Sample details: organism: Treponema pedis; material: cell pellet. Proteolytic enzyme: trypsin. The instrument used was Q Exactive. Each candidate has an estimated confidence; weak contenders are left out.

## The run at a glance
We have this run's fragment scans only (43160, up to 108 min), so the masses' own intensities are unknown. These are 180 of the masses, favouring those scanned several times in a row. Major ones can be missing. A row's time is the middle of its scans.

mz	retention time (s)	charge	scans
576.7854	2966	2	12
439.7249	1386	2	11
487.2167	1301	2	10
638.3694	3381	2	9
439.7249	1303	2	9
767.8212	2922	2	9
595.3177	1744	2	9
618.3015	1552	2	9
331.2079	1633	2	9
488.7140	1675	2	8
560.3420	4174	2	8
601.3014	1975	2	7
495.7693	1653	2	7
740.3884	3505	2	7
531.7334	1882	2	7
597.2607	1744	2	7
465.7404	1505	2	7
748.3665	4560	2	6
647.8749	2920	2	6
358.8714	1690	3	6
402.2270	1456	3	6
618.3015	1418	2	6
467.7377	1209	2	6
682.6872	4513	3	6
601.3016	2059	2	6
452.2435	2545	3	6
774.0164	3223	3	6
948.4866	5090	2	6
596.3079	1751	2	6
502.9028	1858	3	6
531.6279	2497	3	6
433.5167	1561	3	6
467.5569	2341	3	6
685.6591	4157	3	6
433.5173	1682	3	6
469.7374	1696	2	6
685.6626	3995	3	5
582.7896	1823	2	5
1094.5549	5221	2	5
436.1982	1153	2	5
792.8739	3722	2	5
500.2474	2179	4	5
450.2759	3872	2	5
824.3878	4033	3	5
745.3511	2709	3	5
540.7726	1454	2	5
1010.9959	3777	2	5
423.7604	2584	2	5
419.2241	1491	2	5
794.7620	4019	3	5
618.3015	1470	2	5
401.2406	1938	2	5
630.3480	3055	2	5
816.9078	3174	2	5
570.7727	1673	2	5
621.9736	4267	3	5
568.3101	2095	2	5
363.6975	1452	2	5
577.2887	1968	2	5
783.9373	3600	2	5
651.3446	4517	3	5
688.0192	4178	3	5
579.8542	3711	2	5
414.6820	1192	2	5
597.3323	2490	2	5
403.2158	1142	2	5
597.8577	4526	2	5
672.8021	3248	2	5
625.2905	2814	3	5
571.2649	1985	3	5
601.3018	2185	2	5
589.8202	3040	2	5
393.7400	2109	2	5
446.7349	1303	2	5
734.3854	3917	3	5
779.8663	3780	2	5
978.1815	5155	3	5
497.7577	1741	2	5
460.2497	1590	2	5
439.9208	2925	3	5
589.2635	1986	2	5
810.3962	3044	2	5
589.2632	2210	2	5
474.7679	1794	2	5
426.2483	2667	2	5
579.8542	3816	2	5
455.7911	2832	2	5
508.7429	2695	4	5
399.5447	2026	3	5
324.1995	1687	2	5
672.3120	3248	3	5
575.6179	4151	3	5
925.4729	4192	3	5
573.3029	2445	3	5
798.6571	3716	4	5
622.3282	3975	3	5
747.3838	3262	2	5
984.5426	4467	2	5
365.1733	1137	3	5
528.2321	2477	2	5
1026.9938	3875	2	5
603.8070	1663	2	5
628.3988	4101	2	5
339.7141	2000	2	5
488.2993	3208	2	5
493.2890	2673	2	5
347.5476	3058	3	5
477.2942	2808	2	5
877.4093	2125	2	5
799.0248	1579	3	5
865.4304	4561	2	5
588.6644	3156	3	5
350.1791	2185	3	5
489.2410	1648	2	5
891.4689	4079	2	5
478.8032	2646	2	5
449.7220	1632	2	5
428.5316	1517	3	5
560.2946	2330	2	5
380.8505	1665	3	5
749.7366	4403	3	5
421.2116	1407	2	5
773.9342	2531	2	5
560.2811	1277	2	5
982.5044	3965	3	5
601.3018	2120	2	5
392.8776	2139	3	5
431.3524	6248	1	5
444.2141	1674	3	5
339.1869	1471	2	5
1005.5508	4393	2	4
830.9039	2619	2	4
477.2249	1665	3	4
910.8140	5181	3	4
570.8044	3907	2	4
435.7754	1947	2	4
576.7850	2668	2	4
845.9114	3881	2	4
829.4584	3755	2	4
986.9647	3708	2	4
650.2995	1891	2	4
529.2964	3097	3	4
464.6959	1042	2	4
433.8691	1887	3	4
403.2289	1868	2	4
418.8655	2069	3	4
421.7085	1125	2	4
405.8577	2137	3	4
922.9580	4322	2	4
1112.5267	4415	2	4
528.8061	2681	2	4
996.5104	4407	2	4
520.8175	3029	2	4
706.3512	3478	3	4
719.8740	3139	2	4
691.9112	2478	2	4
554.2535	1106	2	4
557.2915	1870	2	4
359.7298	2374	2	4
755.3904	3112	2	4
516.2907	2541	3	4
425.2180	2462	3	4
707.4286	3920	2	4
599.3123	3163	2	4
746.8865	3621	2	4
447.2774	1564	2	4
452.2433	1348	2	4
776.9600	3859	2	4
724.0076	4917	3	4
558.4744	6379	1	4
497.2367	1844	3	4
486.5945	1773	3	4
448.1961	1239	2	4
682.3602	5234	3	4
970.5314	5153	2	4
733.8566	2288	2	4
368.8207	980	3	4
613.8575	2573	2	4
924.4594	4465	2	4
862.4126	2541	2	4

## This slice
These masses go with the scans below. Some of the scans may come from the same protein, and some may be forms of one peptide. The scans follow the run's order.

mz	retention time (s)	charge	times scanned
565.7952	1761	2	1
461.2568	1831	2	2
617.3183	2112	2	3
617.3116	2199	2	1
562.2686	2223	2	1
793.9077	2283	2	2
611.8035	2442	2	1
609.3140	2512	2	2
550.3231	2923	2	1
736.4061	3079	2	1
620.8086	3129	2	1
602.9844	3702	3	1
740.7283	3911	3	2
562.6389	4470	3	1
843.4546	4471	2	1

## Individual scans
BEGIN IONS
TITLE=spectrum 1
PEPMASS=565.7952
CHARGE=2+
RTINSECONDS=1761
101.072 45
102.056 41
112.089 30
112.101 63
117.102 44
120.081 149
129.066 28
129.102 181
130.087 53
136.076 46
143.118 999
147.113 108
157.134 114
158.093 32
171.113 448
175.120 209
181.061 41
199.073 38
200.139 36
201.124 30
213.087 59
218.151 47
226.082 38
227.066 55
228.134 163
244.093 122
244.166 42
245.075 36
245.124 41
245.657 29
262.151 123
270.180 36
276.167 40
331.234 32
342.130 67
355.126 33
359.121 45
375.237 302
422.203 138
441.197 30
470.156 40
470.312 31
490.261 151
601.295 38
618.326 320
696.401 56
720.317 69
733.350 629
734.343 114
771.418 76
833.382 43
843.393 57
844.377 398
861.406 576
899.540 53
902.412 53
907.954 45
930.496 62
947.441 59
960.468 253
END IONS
Peak labels:
  175.12 y1
  262.15 y2
  375.24 y3
  490.26 y4
  618.33 y5
  733.35 y6
  861.41 y7
  960.47 y8
  171.11 b2
  270.18 b3
  158.09 y1-NH3
  245.12 y2-NH3
  601.30 y5-NH3
  843.39 y7-H2O
  844.38 y7-NH3
  422.20 y7-H2O^2+
  143.12 a2
  200.14 internal VQ-CO
  201.12 internal LS
  228.13 internal VQ
  244.09 internal QD
  359.12 internal DQD
  101.07 imm Q
  112.09 imm R-NH3
Peptide call: GIVQDQDLSR
How sure: 0.99
Source protein: ATP-dependent protease ATPase subunit HslU (hslU, S5ZW75, Treponema pedis)

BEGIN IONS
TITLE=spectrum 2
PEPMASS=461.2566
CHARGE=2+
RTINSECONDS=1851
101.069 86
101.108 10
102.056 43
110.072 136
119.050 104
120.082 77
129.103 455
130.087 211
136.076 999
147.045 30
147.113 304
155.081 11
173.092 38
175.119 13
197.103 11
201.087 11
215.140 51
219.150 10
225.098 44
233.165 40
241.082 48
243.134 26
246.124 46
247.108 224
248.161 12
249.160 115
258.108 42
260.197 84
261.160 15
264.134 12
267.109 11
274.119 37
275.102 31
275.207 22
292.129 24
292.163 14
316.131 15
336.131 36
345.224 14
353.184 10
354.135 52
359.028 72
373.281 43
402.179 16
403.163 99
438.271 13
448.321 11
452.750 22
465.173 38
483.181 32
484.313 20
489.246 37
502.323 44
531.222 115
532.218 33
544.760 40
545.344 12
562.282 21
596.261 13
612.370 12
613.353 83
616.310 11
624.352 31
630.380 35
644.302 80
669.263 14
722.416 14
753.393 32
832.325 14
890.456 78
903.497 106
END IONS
Peak labels:
  147.11 y1
  260.20 y2
  373.28 y3
  502.32 y4
  630.38 y5
  292.13 b2
  129.10 y1-H2O
  130.09 y1-NH3
  484.31 y4-H2O
  612.37 y5-H2O
  613.35 y5-NH3
  274.12 b2-H2O
  275.10 b2-NH3
  402.18 b3-H2O
  403.16 b3-NH3
  531.22 b4-H2O
  644.30 b5-H2O
  101.07 a1
  264.13 a2
  215.14 internal EL-CO
  243.13 internal EL
  258.11 internal QE
  101.11 imm K
  102.06 imm E
  136.08 imm Y
Peptide call: QYQELLK
How sure: 0.95
Source protein: ATP-dependent protease ATPase subunit HslU (hslU, S5ZW75, Treponema pedis)
Looks chimeric with: YLESHEWYKK, 3+, precursor 461.56. Ions: y2 275.21, y3 438.27, y4 624.35, y5 753.39, y6 890.46

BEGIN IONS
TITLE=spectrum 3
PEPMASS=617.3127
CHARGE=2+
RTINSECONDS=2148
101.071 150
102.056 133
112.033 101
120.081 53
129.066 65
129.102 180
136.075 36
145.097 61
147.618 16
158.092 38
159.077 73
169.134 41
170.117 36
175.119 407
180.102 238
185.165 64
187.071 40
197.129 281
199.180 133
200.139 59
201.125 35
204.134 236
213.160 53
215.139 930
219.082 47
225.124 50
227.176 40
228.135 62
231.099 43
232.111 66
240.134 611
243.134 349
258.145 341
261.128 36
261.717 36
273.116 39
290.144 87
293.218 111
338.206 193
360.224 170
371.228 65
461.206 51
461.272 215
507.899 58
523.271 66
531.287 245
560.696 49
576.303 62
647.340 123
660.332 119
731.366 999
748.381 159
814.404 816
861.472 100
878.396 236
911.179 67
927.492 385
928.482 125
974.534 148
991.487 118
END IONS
Peak labels:
  175.12 y1
  290.14 y2
  531.29 y4
  660.33 y5
  731.37 y6
  878.40 y7
  991.49 y8
  243.13 b2
  158.09 y1-NH3
  273.12 y2-NH3
  814.40 y7-CH4SO
  927.49 y8-CH4SO
  225.12 b2-H2O
  338.21 b3-H2O
  102.06 a1
  215.14 a2
  461.21 internal IM[+15.9949]AE
  101.07 imm Q
Peptide call: EIIM[+15.9949]AEQLDR
How sure: 0.99
Source protein: ATP-dependent protease ATPase subunit HslU (hslU, S5ZW75, Treponema pedis)

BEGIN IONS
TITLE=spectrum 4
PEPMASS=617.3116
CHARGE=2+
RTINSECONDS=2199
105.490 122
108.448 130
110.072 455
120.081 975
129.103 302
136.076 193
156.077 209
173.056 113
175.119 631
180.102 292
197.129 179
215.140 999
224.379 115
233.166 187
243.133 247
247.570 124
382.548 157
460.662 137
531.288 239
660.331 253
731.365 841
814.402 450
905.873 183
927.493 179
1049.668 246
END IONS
The same precursor as scan 3. The peaks in common include that scan's b2, y1, y4, y5 and y6.
Peak labels:
  175.12 y1
  531.29 y4
  660.33 y5
  731.37 y6
  243.13 b2
  814.40 y7-CH4SO
  927.49 y8-CH4SO
  215.14 a2
Peptide call: EIIM[+15.9949]AEQLDR
How sure: 0.99
Source protein: ATP-dependent protease ATPase subunit HslU (hslU, S5ZW75, Treponema pedis)

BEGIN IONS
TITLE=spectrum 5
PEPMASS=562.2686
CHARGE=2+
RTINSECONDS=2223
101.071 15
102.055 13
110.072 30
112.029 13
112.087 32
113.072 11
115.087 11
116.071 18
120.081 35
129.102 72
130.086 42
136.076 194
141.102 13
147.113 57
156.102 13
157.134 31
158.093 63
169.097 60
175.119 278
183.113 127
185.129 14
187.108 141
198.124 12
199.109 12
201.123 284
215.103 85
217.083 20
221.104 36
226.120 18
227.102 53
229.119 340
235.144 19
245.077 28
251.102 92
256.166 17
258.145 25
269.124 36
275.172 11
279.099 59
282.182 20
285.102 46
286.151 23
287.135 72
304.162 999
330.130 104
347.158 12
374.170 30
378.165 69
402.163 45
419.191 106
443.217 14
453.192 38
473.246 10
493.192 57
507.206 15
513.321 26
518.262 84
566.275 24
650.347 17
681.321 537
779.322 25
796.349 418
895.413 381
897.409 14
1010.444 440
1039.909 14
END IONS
Peak labels:
  175.12 y1
  304.16 y2
  419.19 y3
  518.26 y4
  681.32 y5
  796.35 y6
  895.41 y7
  1010.44 y8
  229.12 b2
  443.22 b4
  158.09 y1-NH3
  286.15 y2-H2O
  287.14 y2-NH3
  402.16 y3-NH3
  779.32 y6-NH3
  201.12 a2
  187.11 internal DV-CO
  215.10 internal DV
  217.08 internal DE-CO
  245.08 internal DE
  251.10 internal DY-CO
  279.10 internal DY
  330.13 internal DVD
  378.17 internal VDY
  493.19 internal DVDY
  507.21 internal YVDE
  102.06 imm E
  112.09 imm R-NH3
  136.08 imm Y
Peptide call: IDVDYVDER
How sure: 0.99
Source protein: ATP-dependent protease ATPase subunit HslU (hslU, S5ZW75, Treponema pedis)

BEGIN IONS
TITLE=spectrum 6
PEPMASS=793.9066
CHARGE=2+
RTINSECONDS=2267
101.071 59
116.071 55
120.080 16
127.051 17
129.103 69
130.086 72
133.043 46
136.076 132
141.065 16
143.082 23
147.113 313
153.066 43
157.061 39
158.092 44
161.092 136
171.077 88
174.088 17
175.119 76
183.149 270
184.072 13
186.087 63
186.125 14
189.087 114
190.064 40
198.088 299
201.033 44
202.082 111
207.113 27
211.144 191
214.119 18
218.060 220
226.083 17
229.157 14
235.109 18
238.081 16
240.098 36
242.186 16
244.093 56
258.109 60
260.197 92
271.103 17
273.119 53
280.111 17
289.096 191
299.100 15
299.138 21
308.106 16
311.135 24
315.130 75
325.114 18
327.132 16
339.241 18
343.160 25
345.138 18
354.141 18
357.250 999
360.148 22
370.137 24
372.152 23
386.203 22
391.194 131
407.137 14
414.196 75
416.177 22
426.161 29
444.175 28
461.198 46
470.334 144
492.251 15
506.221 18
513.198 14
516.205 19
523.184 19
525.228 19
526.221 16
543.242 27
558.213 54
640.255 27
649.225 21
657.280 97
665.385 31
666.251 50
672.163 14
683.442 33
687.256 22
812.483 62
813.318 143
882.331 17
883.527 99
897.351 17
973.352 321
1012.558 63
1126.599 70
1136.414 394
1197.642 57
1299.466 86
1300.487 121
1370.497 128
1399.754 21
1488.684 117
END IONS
Peak labels:
  147.11 y1
  260.20 y2
  357.25 y3
  470.33 y4
  683.44 y6
  812.48 y7
  883.53 y8
  1012.56 y9
  1126.60 y10
  1197.64 y11
  189.09 b2
  461.20 b5
  129.10 y1-H2O
  130.09 y1-NH3
  242.19 y2-H2O
  339.24 y3-H2O
  171.08 b2-H2O
  258.11 b3-H2O
  372.15 b4-H2O
  444.18 b5-NH3
  558.21 b6-NH3
  687.26 b7-NH3
  161.09 a2
  273.12 internal SNA
  315.13 internal ANE
  343.16 internal ENV
  360.15 internal SSNA
  414.20 internal AENV
Peptide call: TSSNANEAENVIPIK
How sure: 0.99
Source protein: ATP-dependent protease ATPase subunit HslU (hslU, S5ZW75, Treponema pedis)
Looks chimeric with: GC[+57.0215]AYYC[+57.0215]FC[+57.0215]DSER, 2+, precursor 794.29. Ions: y1 175.12, b2 218.06, b3 289.10, y3 391.19, y4 506.22, y5 666.25, y6 813.32, y7 973.35, y8 1136.41

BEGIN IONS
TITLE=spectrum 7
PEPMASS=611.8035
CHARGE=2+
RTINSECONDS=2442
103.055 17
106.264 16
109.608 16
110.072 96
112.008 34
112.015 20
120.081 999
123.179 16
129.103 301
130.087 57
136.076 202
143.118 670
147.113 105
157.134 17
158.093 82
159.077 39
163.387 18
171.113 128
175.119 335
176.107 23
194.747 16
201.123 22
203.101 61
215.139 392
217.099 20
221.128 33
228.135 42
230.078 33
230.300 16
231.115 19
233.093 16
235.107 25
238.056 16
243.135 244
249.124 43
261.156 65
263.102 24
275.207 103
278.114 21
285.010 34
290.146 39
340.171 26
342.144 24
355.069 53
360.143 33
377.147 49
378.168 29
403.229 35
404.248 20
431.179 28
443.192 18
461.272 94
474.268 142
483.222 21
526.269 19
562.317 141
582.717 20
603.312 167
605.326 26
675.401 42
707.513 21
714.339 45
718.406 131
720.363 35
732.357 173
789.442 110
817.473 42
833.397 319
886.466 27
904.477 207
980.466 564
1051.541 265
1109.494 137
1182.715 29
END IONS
Peak labels:
  175.12 y1
  290.15 y2
  403.23 y3
  474.27 y4
  603.31 y5
  732.36 y6
  833.40 y7
  980.47 y8
  1109.49 y9
  243.14 b2
  158.09 y1-NH3
  714.34 y6-H2O
  215.14 a2
  221.13 internal FT-CO
  231.12 internal FT-H2O
  249.12 internal FT
  360.14 internal TEE
  378.17 internal EFT
  431.18 internal TEEA
  120.08 imm F
Peptide call: IEFTEEAIDR
How sure: 0.99
Source protein: ATP-dependent protease ATPase subunit HslU (hslU, S5ZW75, Treponema pedis)

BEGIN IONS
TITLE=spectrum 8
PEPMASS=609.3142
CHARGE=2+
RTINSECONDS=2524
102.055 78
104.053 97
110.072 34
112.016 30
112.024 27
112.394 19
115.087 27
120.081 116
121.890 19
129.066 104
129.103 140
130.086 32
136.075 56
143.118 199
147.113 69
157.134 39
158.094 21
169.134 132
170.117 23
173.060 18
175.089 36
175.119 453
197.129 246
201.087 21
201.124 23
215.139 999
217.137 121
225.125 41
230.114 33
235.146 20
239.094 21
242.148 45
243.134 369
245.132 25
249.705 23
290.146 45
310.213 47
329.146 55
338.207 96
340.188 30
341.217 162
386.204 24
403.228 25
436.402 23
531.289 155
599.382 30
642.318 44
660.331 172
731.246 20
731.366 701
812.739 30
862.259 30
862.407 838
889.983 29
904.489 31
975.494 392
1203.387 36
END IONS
Against scan 4, the neutral mass is about 15.99 Da lighter. Recurring here: scan 4's b2, y1, y4, y5 and y6.
Peak labels:
  175.12 y1
  290.15 y2
  403.23 y3
  531.29 y4
  660.33 y5
  731.37 y6
  862.41 y7
  975.49 y8
  243.13 b2
  158.09 y1-NH3
  386.20 y3-NH3
  642.32 y5-H2O
  225.13 b2-H2O
  338.21 b3-H2O
  102.06 a1
  215.14 a2
  201.09 internal AE
  217.14 internal IM-CO
  242.15 internal QL
  245.13 internal IM
  329.15 internal AEQ
  104.05 imm M
Peptide call: EIIMAEQLDR
How sure: 0.99
Source protein: ATP-dependent protease ATPase subunit HslU (hslU, S5ZW75, Treponema pedis)

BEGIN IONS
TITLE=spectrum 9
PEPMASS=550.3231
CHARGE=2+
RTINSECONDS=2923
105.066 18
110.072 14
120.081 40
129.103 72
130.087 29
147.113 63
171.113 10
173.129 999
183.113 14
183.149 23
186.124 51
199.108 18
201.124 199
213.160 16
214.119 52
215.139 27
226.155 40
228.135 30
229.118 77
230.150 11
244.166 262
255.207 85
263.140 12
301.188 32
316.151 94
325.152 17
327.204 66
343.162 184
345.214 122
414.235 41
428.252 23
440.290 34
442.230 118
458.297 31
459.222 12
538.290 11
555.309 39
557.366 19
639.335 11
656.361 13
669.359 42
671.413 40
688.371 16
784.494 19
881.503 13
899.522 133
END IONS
Peak labels:
  147.11 y1
  244.17 y2
  345.21 y3
  458.30 y4
  557.37 y5
  671.41 y6
  784.49 y7
  899.52 y8
  201.12 b2
  316.15 b3
  129.10 y1-H2O
  130.09 y1-NH3
  226.16 y2-H2O
  327.20 y3-H2O
  440.29 y4-H2O
  881.50 y8-H2O
  183.11 b2-H2O
  173.13 a2
  171.11 internal TP-CO
  186.12 internal NV-CO
  199.11 internal TP
  213.16 internal VL
  214.12 internal NV
  215.14 internal LT
  228.14 internal LN
  229.12 internal ID
  343.16 internal DLN
  428.25 internal NVLT
  442.23 internal DLNV
Peptide call: SIDLNVLTPK
How sure: 0.99
Source protein: ATP-dependent protease ATPase subunit HslU (hslU, S5ZW75, Treponema pedis)

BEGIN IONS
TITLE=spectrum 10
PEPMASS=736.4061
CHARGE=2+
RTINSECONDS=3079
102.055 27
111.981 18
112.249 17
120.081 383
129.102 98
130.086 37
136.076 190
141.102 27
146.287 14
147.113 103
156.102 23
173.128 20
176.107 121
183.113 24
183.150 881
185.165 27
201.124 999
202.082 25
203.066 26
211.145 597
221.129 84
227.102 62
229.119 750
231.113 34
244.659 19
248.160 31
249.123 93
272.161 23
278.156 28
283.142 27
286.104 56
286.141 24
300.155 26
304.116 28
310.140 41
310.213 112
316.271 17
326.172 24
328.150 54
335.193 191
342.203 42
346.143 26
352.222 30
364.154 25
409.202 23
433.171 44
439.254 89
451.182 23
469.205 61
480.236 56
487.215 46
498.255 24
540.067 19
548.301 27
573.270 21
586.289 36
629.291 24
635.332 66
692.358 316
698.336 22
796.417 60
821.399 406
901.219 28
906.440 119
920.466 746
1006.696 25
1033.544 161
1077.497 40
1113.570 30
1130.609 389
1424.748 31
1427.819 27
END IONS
Peak labels:
  147.11 y1
  248.16 y2
  335.19 y3
  548.30 y5
  635.33 y6
  692.36 y7
  821.40 y8
  920.47 y9
  1033.54 y10
  1130.61 y11
  229.12 b2
  342.20 b3
  439.25 b4
  129.10 y1-H2O
  130.09 y1-NH3
  1113.57 y11-NH3
  201.12 a2
  183.15 internal LP-CO
  202.08 internal SN
  211.15 internal LP
  286.14 internal VEG
  310.21 internal PIV
  102.06 imm E
Peptide call: DILPIVEGSNVSTK
How sure: 0.99
Source protein: ATP-dependent protease ATPase subunit HslU (hslU, S5ZW75, Treponema pedis)

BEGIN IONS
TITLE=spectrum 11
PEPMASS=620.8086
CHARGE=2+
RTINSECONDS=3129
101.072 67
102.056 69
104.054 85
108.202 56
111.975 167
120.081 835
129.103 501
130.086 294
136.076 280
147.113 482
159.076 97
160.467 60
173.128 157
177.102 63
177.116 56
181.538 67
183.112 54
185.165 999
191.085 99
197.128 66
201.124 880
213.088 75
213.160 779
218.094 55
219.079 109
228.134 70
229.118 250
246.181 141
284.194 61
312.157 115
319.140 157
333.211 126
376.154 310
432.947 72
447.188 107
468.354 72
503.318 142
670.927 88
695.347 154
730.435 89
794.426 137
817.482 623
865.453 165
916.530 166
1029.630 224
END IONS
Peak labels:
  147.11 y1
  246.18 y2
  695.35 y6
  794.43 y7
  865.45 y8
  229.12 b2
  376.15 b3
  447.19 b4
  129.10 y1-H2O
  130.09 y1-NH3
  312.16 b3-CH4SO
  201.12 a2
  228.13 internal AVG
  319.14 internal GFN
  104.05 imm M
  120.08 imm F
Peptide call: DLM[+15.9949]AVGFNMVK
How sure: 0.99
Source protein: ATP-dependent protease ATPase subunit HslU (hslU, S5ZW75, Treponema pedis)
Looks chimeric with: VILVSNIGLSVK, 2+, precursor 621.40. Ions: b2 213.16, y3 333.21, y5 503.32, y8 817.48, y10 1029.63

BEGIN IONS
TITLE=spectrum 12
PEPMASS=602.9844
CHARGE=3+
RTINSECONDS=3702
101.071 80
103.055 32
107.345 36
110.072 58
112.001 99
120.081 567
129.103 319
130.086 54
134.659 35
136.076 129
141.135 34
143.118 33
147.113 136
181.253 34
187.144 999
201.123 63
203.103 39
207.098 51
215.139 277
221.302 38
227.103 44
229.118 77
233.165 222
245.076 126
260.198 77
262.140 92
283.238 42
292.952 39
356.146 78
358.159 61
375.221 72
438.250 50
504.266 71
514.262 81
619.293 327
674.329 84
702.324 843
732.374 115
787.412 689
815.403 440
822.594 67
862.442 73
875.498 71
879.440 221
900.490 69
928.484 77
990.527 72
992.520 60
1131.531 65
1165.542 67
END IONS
Peak labels:
  147.11 y1
  262.14 y2
  375.22 y3
  504.27 y4
  619.29 y5
  732.37 y6
  879.44 y7
  992.52 y8
  514.26 b4
  702.32 b6
  815.40 b7
  928.48 b8
  129.10 y1-H2O
  130.09 y1-NH3
  120.08 b2-NH3^2+
  674.33 a6
  787.41 a7
  900.49 a8
  201.12 internal VE-CO
  229.12 internal VE
  245.08 internal DE
  358.16 internal VEE
Peptide call: RVEEMGIIFIDEIDK
How sure: 0.99
Source protein: ATP-dependent protease ATPase subunit HslU (hslU, S5ZW75, Treponema pedis)

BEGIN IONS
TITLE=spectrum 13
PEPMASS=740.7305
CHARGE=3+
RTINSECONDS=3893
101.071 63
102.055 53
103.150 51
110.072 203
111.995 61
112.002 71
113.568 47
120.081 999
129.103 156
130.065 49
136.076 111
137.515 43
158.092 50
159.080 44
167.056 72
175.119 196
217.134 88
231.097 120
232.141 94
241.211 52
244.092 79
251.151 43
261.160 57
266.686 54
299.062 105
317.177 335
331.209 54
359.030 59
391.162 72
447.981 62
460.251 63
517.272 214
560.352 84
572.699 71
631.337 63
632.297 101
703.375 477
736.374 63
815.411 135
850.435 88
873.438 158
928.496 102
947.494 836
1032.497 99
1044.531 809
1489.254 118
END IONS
Compared with scan 12, this peptide measures about 413.24 Da heavier. Recurring here: that scan's b7 and b8. Moved by the same mass: scan 12's y1 to 560.35 (y5 here).
Peak labels:
  175.12 y1
  560.35 y5
  815.41 b7
  928.50 b8
  158.09 y1-NH3
  102.06 imm E
  120.08 imm F
Peptide call: RVEEMGIIFIDEIDKVASR
How sure: 0.60
Lower-ranked matches: something else, 0.40
Source protein: ATP-dependent protease ATPase subunit HslU (hslU, S5ZW75, Treponema pedis), if the peptide is right
Looks chimeric with: ENFILHYNFPPFSVGEVGR, 3+, precursor 741.37. Ions: y2 232.14, b2 244.09, y3 331.21, b3 391.16, y4 460.25, y5 517.27, y7 703.38, y9 947.49

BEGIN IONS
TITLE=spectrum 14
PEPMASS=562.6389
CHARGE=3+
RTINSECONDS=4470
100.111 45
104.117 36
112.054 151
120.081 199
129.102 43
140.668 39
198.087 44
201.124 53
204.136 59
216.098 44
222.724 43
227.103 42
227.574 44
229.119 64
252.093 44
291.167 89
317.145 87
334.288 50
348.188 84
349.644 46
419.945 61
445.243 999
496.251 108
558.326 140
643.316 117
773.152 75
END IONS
Peak labels:
  204.14 y2
  291.17 y3
  348.19 y4
  445.24 y5
  558.33 y6
  216.10 b2
  129.10 y1-H2O
  198.09 b2-H2O
  317.15 a3
  201.12 internal SL
  229.12 internal LD
Peptide call: NTEESLLDLLLPGSGK
How sure: 0.90
Source protein: ATP-dependent protease ATPase subunit HslU (hslU, S5ZW75, Treponema pedis)

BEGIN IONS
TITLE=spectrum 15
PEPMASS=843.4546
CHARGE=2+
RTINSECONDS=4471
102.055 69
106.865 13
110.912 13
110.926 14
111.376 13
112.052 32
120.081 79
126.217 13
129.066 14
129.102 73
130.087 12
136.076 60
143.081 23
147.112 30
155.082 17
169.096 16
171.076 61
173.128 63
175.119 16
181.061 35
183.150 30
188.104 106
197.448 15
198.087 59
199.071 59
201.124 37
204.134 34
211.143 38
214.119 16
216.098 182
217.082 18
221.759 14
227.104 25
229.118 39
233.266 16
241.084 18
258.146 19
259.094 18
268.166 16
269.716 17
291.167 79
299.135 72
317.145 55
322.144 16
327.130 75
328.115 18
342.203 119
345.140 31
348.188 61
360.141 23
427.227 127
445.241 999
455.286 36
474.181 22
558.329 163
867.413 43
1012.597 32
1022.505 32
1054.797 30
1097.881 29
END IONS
The same neutral mass as scan 14, at another charge and at about the same time. Recurring here: that scan's b2, y2, y3, y4, y5 and y6.
Peak labels:
  147.11 y1
  204.13 y2
  291.17 y3
  348.19 y4
  445.24 y5
  558.33 y6
  1012.60 y10
  216.10 b2
  345.14 b3
  474.18 b4
  129.10 y1-H2O
  130.09 y1-NH3
  427.23 y5-H2O
  198.09 b2-H2O
  199.07 b2-NH3
  327.13 b3-H2O
  328.12 b3-NH3
  188.10 a2
  317.15 a3
  155.08 internal PG
  173.13 internal SL-CO
  183.15 internal LP-CO
  201.12 internal SL
  211.14 internal LP
  217.08 internal ES
  229.12 internal LD
  241.08 internal EE-H2O
  259.09 internal EE
  268.17 internal LPG
  299.14 internal PGSG
  342.20 internal LLD
  360.14 internal TEE
  455.29 internal LLDL
  102.06 imm E
Peptide call: NTEESLLDLLLPGSGK
How sure: 0.99
Source protein: ATP-dependent protease ATPase subunit HslU (hslU, S5ZW75, Treponema pedis)

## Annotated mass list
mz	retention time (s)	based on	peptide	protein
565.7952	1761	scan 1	GIVQDQDLSR	hslU
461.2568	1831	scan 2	QYQELLK	hslU
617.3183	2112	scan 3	EIIM[+15.9949]AEQLDR	hslU
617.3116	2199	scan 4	EIIM[+15.9949]AEQLDR	hslU
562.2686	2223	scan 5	IDVDYVDER	hslU
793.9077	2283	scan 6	TSSNANEAENVIPIK	hslU
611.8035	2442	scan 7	IEFTEEAIDR	hslU
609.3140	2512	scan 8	EIIMAEQLDR	hslU
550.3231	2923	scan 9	SIDLNVLTPK	hslU
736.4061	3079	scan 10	DILPIVEGSNVSTK	hslU
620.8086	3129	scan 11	DLM[+15.9949]AVGFNMVK	hslU
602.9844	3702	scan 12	RVEEMGIIFIDEIDK	hslU
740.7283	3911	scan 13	RVEEMGIIFIDEIDKVASR (uncertain)	hslU, if the peptide is right
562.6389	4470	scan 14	NTEESLLDLLLPGSGK	hslU
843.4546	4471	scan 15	NTEESLLDLLLPGSGK	hslU

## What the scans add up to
- Scans 1, 2, 3, 4, 5, 6, 7, 8, 9, 10, 11, 12, 14 and 15: 11 peptides of ATP-dependent protease ATPase subunit HslU (hslU, S5ZW75, Treponema pedis). These scans cover residues 2-11, 106-116, 130-145, 147-161, 266-275, 289-303, 324-337, 398-404, 410-419, 464-472 and 475-484 of its 487 residues. Scan 13 may belong here too.